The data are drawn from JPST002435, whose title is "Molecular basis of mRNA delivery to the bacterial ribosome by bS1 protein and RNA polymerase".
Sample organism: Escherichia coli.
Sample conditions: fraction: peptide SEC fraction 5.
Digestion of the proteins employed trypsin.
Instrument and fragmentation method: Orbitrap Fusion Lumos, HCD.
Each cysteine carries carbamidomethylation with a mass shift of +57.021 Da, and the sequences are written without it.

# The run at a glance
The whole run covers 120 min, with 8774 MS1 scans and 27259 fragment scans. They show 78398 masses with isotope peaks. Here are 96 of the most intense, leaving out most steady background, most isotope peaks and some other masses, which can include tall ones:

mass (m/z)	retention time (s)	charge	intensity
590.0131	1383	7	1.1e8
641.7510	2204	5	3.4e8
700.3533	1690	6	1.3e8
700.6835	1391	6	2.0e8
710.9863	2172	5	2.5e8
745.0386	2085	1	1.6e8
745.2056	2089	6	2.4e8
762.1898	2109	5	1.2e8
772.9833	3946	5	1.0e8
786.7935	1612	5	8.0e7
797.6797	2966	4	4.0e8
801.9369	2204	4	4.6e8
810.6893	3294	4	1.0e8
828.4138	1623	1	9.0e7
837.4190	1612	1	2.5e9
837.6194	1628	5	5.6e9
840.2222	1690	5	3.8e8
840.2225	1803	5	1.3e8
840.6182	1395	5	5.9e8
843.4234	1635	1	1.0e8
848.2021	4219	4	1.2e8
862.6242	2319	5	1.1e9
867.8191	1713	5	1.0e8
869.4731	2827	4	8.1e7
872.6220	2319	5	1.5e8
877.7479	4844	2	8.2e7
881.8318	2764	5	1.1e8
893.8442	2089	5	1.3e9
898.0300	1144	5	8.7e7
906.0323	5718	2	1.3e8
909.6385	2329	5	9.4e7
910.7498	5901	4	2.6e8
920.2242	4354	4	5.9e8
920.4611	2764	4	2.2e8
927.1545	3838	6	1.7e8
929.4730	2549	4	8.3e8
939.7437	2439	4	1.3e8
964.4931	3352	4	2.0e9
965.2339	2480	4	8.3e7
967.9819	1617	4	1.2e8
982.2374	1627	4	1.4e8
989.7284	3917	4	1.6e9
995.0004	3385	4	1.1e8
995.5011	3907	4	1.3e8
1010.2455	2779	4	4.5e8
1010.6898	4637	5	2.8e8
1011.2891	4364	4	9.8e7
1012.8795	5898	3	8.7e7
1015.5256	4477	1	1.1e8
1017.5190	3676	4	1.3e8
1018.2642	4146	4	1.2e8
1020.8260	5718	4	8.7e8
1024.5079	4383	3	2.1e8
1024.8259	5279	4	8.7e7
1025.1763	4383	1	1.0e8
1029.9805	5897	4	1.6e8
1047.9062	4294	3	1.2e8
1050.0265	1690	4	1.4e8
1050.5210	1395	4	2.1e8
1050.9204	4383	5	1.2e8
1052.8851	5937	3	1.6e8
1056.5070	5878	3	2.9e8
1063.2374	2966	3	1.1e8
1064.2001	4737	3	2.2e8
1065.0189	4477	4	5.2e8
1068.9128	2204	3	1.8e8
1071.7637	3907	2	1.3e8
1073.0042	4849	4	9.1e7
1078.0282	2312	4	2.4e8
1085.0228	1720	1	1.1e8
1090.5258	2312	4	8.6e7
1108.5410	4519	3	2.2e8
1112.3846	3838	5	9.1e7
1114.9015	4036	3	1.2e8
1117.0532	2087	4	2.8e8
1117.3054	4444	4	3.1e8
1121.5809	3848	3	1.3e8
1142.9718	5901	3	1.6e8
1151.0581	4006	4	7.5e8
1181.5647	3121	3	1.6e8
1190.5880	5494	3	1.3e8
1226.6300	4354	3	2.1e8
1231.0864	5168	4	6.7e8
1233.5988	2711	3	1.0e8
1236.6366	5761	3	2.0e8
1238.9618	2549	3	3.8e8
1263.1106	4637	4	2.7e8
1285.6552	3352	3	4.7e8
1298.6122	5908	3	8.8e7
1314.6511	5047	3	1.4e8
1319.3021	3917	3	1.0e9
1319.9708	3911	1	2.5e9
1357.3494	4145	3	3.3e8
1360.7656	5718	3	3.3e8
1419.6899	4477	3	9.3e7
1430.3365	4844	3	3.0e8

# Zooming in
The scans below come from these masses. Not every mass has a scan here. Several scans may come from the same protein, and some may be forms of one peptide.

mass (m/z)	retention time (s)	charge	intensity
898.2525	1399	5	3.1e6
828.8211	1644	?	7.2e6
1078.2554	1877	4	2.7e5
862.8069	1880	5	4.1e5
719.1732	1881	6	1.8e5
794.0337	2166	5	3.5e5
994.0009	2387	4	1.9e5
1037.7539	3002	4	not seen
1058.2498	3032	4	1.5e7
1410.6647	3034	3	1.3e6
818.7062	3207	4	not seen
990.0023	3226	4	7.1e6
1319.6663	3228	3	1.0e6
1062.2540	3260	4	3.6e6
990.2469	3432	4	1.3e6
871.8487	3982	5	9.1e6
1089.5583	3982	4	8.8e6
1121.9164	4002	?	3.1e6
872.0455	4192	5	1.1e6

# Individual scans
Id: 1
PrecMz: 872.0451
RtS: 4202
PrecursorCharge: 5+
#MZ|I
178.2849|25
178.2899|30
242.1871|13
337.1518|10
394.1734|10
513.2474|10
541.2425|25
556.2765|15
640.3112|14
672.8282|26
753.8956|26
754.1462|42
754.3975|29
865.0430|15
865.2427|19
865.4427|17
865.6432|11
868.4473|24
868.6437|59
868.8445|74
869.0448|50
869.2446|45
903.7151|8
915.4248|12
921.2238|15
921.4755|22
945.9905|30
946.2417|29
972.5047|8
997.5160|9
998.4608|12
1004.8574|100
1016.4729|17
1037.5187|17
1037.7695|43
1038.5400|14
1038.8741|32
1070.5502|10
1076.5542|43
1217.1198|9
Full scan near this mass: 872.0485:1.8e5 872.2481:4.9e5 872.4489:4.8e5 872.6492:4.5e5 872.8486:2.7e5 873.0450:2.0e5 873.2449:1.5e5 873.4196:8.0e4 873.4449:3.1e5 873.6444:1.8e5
Ions assigned: 972.5047 = y26^3 | 1004.8574 = y27^3 +P | 1038.5400 = y28^3 +T | 1076.5542 = y29^3 +N | 915.4248 = b9 | 1016.4729 = b10 +T | 337.1518 = b3-18 | 394.1734 = b4-18 | 541.2425 = b5-18 | 640.3112 = b6-18 | 998.4608 = b10-18 | 868.4473 = precursor-18^5 | 868.6437 = precursor-17^5 | 868.8445 = precursor-17^5 13C | 869.0448 = precursor-17^5 13C2 | 869.2446 = precursor-17^5 13C3 | 1038.8741 = y28^3 13C
Ranked matches:
1. EPQGFVADATINTPN(+0.98)GVLVASGKHEDMYTAINELINKLER, 0.15
2. EPQGFVADATINTPNGVLVASGKHEDMYTAINELIN(+0.98)KLER, 0.10
3. EPQGFVADATINTPNGVLVASGKHEDMYTAIN(+0.98)ELINKLER, 0.10
4. none of these, 0.65
The peaks do not settle the modification site.
Source protein: Ribosome-associated factor Y (yfiA, P0AD51), if the peptide is right

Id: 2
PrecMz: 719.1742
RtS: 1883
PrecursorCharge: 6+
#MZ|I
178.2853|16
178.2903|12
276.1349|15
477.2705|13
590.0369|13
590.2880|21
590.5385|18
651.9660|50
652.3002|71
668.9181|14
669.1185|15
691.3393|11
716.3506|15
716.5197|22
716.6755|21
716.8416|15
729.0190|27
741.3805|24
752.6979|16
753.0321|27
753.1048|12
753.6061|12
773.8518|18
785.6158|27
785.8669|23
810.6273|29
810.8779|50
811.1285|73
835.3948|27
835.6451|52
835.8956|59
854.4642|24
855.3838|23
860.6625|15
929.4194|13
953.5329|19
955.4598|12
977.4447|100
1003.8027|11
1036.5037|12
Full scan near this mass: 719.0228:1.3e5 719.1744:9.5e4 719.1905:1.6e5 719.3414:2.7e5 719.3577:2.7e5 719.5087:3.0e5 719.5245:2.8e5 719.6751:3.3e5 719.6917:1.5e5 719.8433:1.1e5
Ions assigned: 773.8518 = y12^2 | 855.3838 = y13^2 +Y | 977.4447 = y15^2 +PF | 651.9660 = y15^3 | 276.1349 = b2 +FQ | 729.0190 = b20^3 | 752.6979 = b21^3 +A | 716.3506 = b7-17 | 652.3002 = y15^3 13C | 753.0321 = b21^3 13C
Ranked matches:
1. FQAAMLAADDDRHITTEIANATPFYYAEDDHQQYLHK, 0.60
2. none of these, 0.40
Source protein: Peptide methionine sulfoxide reductase MsrA (msrA, Q8XCG3), if the peptide is right

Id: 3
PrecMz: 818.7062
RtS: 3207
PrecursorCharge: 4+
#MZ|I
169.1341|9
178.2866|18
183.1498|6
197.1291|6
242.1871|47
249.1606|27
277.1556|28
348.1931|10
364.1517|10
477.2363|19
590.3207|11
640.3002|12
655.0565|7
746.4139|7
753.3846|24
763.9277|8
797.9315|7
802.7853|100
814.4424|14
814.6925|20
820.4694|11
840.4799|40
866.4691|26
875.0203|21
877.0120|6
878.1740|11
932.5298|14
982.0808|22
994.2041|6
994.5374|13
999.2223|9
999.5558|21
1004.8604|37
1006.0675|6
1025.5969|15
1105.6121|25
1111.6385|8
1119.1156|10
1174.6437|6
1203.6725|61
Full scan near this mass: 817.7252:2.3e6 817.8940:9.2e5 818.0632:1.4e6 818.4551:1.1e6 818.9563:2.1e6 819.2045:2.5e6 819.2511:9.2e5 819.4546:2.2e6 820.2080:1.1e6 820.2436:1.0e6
Ions assigned: 1111.6385 = y10 | 763.9277 = y14^2 | 820.4694 = y15^2 +L | 877.0120 = y16^2 +L | 982.0808 = y18^2 +PL | 655.0565 = y18^3 | 1025.5969 = y19^2 +S | 1105.6121 = y20^2 +C | 1203.6725 = y22^2 +PV | 802.7853 = y22^3 | 840.4799 = y23^3 +L | 878.1740 = y24^3 +L | 932.5298 = y25^3 +Y | 999.2223 = y27^3 +AE | 277.1556 = b2 +LY | 348.1931 = b3 +A | 477.2363 = b4 +E | 640.3002 = b5 +Y | 753.3846 = b6 +L | 866.4691 = b7 +L | 249.1606 = a2 | 814.4424 = precursor-17^4 | 169.1341 = int(PV-28) | 197.1291 = int(PV) | 242.1871 = int(LK) | 364.1517 = int(YAE) | 814.6925 = precursor-17^4 13C | 999.5558 = y27^3 13C
Ranked matches:
1. LYAEYLLPVCSPLLLTGEKPLKTPEDLAK, 0.90
Source protein: Glycine cleavage system transcriptional activator (gcvA, P0A9F8)

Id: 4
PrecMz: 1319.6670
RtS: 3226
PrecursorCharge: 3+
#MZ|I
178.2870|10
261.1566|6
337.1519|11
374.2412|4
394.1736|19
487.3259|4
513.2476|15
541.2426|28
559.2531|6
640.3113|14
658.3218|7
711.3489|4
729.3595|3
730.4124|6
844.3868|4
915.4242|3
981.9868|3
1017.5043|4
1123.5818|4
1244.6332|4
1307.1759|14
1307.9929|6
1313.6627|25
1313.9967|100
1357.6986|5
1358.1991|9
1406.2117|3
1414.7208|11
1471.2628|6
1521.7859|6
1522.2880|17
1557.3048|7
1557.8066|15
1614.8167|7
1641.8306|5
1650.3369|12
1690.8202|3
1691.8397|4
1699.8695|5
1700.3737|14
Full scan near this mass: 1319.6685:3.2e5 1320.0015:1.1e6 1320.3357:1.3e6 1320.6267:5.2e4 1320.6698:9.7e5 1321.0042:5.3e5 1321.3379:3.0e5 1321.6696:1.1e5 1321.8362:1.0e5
Ions assigned: 261.1566 = y2 +NK | 374.2412 = y3 +I | 487.3259 = y4 +L | 730.4124 = y6 +NE | 1690.8202 = y14 | 981.9868 = y17^2 +SGK | 1017.5043 = y18^2 +A | 1123.5818 = y20^2 +LV | 1307.1759 = y24^2 | 1357.6986 = y25^2 +T | 1414.7208 = y26^2 +N | 1471.2628 = y27^2 +I | 1521.7859 = y28^2 +T | 1557.3048 = y29^2 +A | 1614.8167 = y30^2 +D | 1650.3369 = y31^2 +A | 1699.8695 = y32^2 +V | 559.2531 = b5 | 658.3218 = b6 +V | 729.3595 = b7 +A | 844.3868 = b8 +D | 915.4242 = b9 +A | 1406.2117 = y26-17^2 | 1641.8306 = y31-17^2 | 337.1519 = b3-18 | 394.1736 = b4-18 | 541.2426 = b5-18 | 640.3113 = b6-18 | 711.3489 = b7-18 | 1313.6627 = precursor-18^3 | 1313.9967 = precursor-17^3 | 1358.1991 = y25^2 13C | 1522.2880 = y28^2 13C | 1557.8066 = y29^2 13C | 1700.3737 = y32^2 13C
Ranked matches:
1. EPQGFVADATINTPNGVLVASGKHEDMYTAINELINK, 0.90
Source protein: Ribosome-associated factor Y (yfiA, P0AD51)

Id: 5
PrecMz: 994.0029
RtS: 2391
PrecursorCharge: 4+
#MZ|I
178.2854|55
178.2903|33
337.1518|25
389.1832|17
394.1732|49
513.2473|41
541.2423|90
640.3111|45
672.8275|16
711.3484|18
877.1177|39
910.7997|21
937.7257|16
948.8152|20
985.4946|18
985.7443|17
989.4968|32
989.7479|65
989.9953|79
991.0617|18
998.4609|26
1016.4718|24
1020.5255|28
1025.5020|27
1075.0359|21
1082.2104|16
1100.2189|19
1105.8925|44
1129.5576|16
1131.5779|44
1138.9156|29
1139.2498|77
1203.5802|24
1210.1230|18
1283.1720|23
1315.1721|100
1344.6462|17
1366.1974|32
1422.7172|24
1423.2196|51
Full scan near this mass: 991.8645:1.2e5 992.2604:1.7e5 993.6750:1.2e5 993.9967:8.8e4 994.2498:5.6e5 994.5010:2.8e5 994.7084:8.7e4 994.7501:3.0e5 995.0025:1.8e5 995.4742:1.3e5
Compared with scan 4, the neutral mass is about 16.00 Da heavier. Moved by the same mass, divided by the ion's charge: scan 4's y18^2 to 1025.5020, y20^2 to 1131.5779, y24^2 to 1315.1721, y26^2 to 1422.7172.
Ions assigned: 1025.5020 = y18^2 | 1075.0359 = y19^2 +V | 1131.5779 = y20^2 +L | 1315.1721 = y24^2 | 877.1177 = y24^3 | 910.7997 = y25^3 +T | 1422.7172 = y26^2 +N | 948.8152 = y26^3 | 1082.2104 = y30^3 | 1105.8925 = y31^3 +A | 1138.9156 = y32^3 +V | 1016.4718 = b10 | 1129.5576 = b11 +I | 1344.6462 = b13 +NT | 1283.1720 = y24-64^2 | 337.1518 = b3-18 | 394.1732 = b4-18 | 541.2423 = b5-18 | 640.3111 = b6-18 | 711.3484 = b7-18 | 998.4609 = b10-18 | 989.4968 = precursor-18^4 | 989.7479 = precursor-17^4 | 989.9953 = precursor-17^4 13C | 1139.2498 = y32^3 13C | 1423.2196 = y26^2 13C
Ranked matches:
1. EPQGFVADATINTPNGVLVASGKHEDM(+15.99)YTAINELINK, 0.90
Source protein: Ribosome-associated factor Y (yfiA, P0AD51)

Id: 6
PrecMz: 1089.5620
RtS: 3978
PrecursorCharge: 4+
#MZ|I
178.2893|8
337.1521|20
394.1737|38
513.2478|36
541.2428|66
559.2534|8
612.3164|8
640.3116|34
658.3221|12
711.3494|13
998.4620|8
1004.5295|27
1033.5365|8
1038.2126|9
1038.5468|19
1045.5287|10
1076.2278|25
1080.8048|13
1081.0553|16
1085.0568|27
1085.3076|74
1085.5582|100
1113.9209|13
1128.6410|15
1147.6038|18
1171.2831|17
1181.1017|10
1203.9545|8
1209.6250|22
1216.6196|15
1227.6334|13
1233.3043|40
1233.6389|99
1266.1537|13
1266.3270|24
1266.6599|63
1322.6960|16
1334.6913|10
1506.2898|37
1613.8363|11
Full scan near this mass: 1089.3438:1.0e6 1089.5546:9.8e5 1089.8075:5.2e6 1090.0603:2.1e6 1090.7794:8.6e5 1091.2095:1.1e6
Compared with scan 4, the neutral mass is about 398.24 Da heavier. Recurring here: that scan's b5 and b6. Shifted by that mass, divided by the ion's charge: scan 4's y6 to 1128.6410 (y9 here), y17^2 to 1181.1017 (y20^2 here), y18^2 to 1216.6196 (y21^2 here), y20^2 to 1322.6960 (y23^2 here), y24^2 to 1506.2898 (y27^2 here).
Ions assigned: 1128.6410 = y9 | 1181.1017 = y20^2 | 1216.6196 = y21^2 +A | 1266.1537 = y22^2 +V | 1322.6960 = y23^2 +L | 1506.2898 = y27^2 | 1004.5295 = y27^3 | 1038.2126 = y28^3 +T | 1613.8363 = y29^2 +N | 1076.2278 = y29^3 | 1113.9209 = y30^3 +I | 1147.6038 = y31^3 +T | 1171.2831 = y32^3 +A | 1209.6250 = y33^3 +D | 1233.3043 = y34^3 +A | 1266.3270 = y35^3 +V | 559.2534 = b5 | 658.3221 = b6 +V | 337.1521 = b3-18 | 394.1737 = b4-18 | 541.2428 = b5-18 | 640.3116 = b6-18 | 711.3494 = b7-18 | 998.4620 = b10-18 | 1085.0568 = precursor-18^4 | 1085.3076 = precursor-17^4 | 1038.5468 = y28^3 13C | 1085.5582 = precursor-17^4 13C | 1233.6389 = y34^3 13C | 1266.6599 = y35^3 13C
Ranked matches:
1. EPQGFVADATINTPNGVLVASGKHEDMYTAINELINKLER, 0.90
Source protein: Ribosome-associated factor Y (yfiA, P0AD51)

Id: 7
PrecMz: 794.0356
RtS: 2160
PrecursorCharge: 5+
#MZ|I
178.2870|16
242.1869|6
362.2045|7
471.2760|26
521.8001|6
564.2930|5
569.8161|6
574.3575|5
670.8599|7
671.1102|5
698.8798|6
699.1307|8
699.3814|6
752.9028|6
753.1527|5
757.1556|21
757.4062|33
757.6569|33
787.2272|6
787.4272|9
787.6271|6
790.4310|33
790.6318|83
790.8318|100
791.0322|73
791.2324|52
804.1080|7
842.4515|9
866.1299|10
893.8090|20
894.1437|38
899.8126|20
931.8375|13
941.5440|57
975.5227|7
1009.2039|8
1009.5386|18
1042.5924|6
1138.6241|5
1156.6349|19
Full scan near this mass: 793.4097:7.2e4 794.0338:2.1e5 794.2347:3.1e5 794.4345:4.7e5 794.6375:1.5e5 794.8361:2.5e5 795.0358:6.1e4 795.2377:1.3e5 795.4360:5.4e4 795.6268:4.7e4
Ions assigned: 362.2045 = y4 | 574.3575 = y6 +LV | 941.5440 = y10 | 471.2760 = y10^2 | 1042.5924 = y11 +T | 521.8001 = y11^2 | 1156.6349 = y12 +N | 1138.6241 = y33^3 | 564.2930 = b9^2 | 804.1080 = b21^3 | 842.4515 = b22^3 +D | 866.1299 = b23^3 +A | 899.8126 = b24^3 +T | 975.5227 = b26^3 +IN | 1009.2039 = b27^3 +T | 569.8161 = y12-18^2 | 790.4310 = precursor-18^5 | 790.6318 = precursor-17^5 | 790.8318 = precursor-17^5 13C | 791.0322 = precursor-17^5 13C2 | 791.2324 = precursor-17^5 13C3 | 1009.5386 = b27^3 13C
Ranked matches:
1. WQTHLINPHIILSKEPQGFVADATINTPNGVLVASGK, 0.90
Source protein: Ribosome-associated factor Y (yfiA, P0AD51)

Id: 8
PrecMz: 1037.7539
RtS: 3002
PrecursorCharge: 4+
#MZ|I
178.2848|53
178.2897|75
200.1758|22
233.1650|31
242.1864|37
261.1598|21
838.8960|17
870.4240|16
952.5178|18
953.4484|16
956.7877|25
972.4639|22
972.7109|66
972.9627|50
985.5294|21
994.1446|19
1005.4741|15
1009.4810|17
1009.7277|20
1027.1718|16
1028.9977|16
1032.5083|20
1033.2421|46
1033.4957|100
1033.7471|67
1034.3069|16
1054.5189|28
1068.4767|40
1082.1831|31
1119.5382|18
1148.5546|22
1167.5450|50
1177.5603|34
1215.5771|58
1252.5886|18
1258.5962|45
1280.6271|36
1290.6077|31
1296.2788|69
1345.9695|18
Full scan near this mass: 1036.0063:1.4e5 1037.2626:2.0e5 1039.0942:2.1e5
Ions assigned: 953.4484 = y7 | 1068.4767 = y8 +D | 1167.5450 = y9 +V | 1280.6271 = y10 +L | 838.8960 = y13^2 +HCV | 1119.5382 = y27^3 | 1148.5546 = y28^3 +S | 1177.5603 = y29^3 +S | 1215.5771 = y30^3 +N | 1296.2788 = y32^3 +NQ | 972.4639 = y32^4 | 261.1598 = b2 +LF | 994.1446 = b25^3 | 1027.1718 = b26^3 +V | 233.1650 = a2 | 1033.2421 = precursor-17^4 | 972.7109 = y32^4 13C | 972.9627 = y32^4 13C2 | 1033.4957 = precursor-17^4 13C | 1033.7471 = precursor-17^4 13C2
Ranked matches:
1. LFNQNSSLFDEIRAEHEQQAIHCVLVDECQFLTR via the M+1 peak, 0.80
2. none of these, 0.20
Source protein: Thymidine kinase (tdk, P0A3L9), if the peptide is right

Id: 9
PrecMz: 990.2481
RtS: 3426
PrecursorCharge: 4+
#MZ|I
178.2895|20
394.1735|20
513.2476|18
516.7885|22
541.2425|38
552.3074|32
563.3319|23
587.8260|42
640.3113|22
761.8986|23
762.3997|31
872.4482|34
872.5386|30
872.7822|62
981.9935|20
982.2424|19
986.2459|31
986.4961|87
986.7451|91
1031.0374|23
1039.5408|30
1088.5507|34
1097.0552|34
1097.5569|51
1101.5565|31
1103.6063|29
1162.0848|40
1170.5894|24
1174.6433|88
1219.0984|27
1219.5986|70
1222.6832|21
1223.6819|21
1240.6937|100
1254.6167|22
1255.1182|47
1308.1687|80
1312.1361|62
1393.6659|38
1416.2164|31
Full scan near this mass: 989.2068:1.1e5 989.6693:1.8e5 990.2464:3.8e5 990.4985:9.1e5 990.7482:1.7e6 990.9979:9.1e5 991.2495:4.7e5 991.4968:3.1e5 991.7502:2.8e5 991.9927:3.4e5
Ions assigned: 981.9935 = y17^2 | 394.1735 = b4-18 | 541.2425 = b5-18 | 640.3113 = b6-18
Ranked matches:
1. EPQGFVADATINTPN(+0.98)GVLVASGKHEDMYTAINELINK, 0.40
2. EPQGFVADATIN(+0.98)TPNGVLVASGKHEDMYTAINELINK, 0.10
3. none of these, 0.50
The peaks do not settle the modification site.
Source protein: Ribosome-associated factor Y (yfiA, P0AD51), if the peptide is right

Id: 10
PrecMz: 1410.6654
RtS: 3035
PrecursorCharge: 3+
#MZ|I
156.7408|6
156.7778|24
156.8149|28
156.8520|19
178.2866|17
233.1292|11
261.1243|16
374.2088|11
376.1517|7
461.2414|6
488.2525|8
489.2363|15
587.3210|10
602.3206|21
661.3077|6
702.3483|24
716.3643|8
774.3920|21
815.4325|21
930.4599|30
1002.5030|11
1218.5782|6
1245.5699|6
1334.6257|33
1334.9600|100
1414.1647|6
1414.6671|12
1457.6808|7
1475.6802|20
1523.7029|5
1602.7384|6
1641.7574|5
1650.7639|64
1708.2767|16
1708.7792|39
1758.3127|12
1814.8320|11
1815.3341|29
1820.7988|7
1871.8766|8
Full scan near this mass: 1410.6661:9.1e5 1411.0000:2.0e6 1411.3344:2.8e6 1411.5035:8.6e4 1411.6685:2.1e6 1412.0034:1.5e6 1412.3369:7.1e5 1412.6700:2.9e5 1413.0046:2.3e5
Ions assigned: 661.3077 = y5 | 774.3920 = y6 +L | 1002.5030 = y8 +LD | 1218.5782 = y10 +TD | 1475.6802 = y13 +GAE | 1820.7988 = y16 +TED | 1414.1647 = y25^2 | 1457.6808 = y26^2 +S | 1650.7639 = y30^2 | 1708.2767 = y31^2 +D | 1814.8320 = y33^2 +NV | 1334.6257 = y36^3 +PYI | 489.2363 = b4 | 602.3206 = b5 +I | 716.3643 = b6 +N | 815.4325 = b7 +V | 930.4599 = b8 +D | 1641.7574 = y30-18^2 | 461.2414 = a4 | 374.2088 = int(PYI) | 376.1517 = int(DPY) | 488.2525 = int(PYIN) | 587.3210 = int(PYINV) | 702.3483 = int(PYINVD) | 1334.9600 = y36^3 13C | 1414.6671 = y25^2 13C | 1708.7792 = y31^2 13C | 1815.3341 = y33^2 13C
Ranked matches:
1. LDPYINVDPGTMSPIQHGEVFVTEDGAETDLDLGHYER, 0.90
Source protein: CTP synthase (pyrG, P0A7E7)

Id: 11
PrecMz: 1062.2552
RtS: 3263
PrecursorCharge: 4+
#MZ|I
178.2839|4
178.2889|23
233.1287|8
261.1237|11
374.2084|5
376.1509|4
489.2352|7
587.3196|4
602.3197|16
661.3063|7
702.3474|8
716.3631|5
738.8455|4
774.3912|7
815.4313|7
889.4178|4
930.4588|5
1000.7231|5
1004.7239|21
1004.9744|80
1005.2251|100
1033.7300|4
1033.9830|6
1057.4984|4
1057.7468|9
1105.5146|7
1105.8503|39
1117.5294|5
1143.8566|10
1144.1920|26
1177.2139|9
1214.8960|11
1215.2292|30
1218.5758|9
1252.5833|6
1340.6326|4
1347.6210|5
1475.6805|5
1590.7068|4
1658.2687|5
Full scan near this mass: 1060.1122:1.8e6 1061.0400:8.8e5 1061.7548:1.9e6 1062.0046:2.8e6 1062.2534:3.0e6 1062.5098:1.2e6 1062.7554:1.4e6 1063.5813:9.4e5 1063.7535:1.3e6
Against scan 10, this peptide measures about 16.02 Da heavier. The peaks in common include that scan's b5, b6, b7, b8, y5, y6, y10 and y13.
Ions assigned: 661.3063 = y5 | 774.3912 = y6 +L | 889.4178 = y7 +D | 1117.5294 = y9 +DL | 1218.5758 = y10 +T | 1347.6210 = y11 +E | 1475.6805 = y13 +GA | 1590.7068 = y14 +D | 1005.2251 = y36^4 | 489.2352 = b4 | 602.3197 = b5 +I | 716.3631 = b6 +N | 815.4313 = b7 +V | 930.4588 = b8 +D | 1057.7468 = precursor-18^4
Ranked matches:
1. LDPYINVDPGTM(+15.99)SPIQHGEVFVTEDGAETDLDLGHYER, 0.90
Source protein: CTP synthase (pyrG, P0A7E7)

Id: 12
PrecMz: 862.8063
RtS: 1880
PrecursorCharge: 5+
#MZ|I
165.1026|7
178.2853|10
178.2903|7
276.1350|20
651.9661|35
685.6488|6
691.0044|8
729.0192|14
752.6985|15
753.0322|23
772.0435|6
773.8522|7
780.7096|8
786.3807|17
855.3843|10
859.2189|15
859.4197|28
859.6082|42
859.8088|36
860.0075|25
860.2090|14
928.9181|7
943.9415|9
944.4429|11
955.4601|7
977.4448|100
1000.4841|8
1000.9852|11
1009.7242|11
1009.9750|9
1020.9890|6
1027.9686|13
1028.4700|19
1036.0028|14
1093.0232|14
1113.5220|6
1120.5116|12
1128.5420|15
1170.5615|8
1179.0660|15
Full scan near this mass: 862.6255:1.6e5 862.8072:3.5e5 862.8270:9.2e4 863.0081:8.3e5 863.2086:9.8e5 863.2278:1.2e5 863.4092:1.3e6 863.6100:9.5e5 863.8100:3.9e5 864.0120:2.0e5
Ions assigned: 773.8522 = y12^2 | 855.3843 = y13^2 +Y | 928.9181 = y14^2 +F | 977.4448 = y15^2 +P | 651.9661 = y15^3 | 1027.9686 = y16^2 +T | 685.6488 = y16^3 | 1120.5116 = y18^2 +NA | 276.1350 = b2 +FQ | 943.9415 = b17^2 | 1000.4841 = b18^2 +I | 1036.0028 = b19^2 +A | 691.0044 = b19^3 | 1093.0232 = b20^2 +N | 729.0192 = b20^3 | 1128.5420 = b21^2 +A | 752.6985 = b21^3 | 1179.0660 = b22^2 +T | 786.3807 = b22^3 | 1170.5615 = b22-17^2 | 753.0322 = b21^3 13C | 944.4429 = b17^2 13C | 1000.9852 = b18^2 13C | 1028.4700 = y16^2 13C
Ranked matches:
1. FQAAMLAADDDRHITTEIANATPFYYAEDDHQQYLHK, 0.90
Source protein: Peptide methionine sulfoxide reductase MsrA (msrA, Q8XCG3)

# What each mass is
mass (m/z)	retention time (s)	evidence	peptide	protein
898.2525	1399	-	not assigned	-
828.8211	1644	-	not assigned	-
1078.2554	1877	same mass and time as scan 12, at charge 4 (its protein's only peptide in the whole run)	FQAAMLAADDDRHITTEIANATPFYYAEDDHQQYLHK	msrA (rests on one peptide)
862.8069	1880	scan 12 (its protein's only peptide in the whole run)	FQAAMLAADDDRHITTEIANATPFYYAEDDHQQYLHK	msrA (rests on one peptide)
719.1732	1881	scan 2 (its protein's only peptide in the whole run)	FQAAMLAADDDRHITTEIANATPFYYAEDDHQQYLHK (uncertain)	msrA, if the peptide is right (rests on one peptide)
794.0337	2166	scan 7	WQTHLINPHIILSKEPQGFVADATINTPNGVLVASGK	yfiA
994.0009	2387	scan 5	EPQGFVADATINTPNGVLVASGKHEDM(+15.99)YTAINELINK	yfiA
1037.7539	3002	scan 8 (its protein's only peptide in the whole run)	LFNQNSSLFDEIRAEHEQQAIHCVLVDECQFLTR via the M+1 peak (uncertain)	tdk, if the peptide is right (rests on one peptide)
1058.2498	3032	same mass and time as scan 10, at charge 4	LDPYINVDPGTMSPIQHGEVFVTEDGAETDLDLGHYER	pyrG
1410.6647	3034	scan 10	LDPYINVDPGTMSPIQHGEVFVTEDGAETDLDLGHYER	pyrG
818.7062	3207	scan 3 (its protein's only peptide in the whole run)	LYAEYLLPVCSPLLLTGEKPLKTPEDLAK	gcvA (rests on one peptide)
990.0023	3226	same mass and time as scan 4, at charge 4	EPQGFVADATINTPNGVLVASGKHEDMYTAINELINK	yfiA
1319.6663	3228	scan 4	EPQGFVADATINTPNGVLVASGKHEDMYTAINELINK	yfiA
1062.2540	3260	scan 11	LDPYINVDPGTM(+15.99)SPIQHGEVFVTEDGAETDLDLGHYER	pyrG
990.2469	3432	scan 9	EPQGFVADATINTPN(+0.98)GVLVASGKHEDMYTAINELINK (only a guess)	yfiA, if the peptide is right
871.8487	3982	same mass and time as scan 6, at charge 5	EPQGFVADATINTPNGVLVASGKHEDMYTAINELINKLER	yfiA
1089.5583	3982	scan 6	EPQGFVADATINTPNGVLVASGKHEDMYTAINELINKLER	yfiA
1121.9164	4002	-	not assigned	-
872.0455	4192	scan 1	EPQGFVADATINTPN(+0.98)GVLVASGKHEDMYTAINELINKLER (only a guess)	yfiA, if the peptide is right

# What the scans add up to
- Scans 4, 5, 6 and 7: 3 peptides of Ribosome-associated factor Y (yfiA, P0AD51). These scans cover residues 30-83 of its 113 residues. Scans 1 and 9 may belong here too.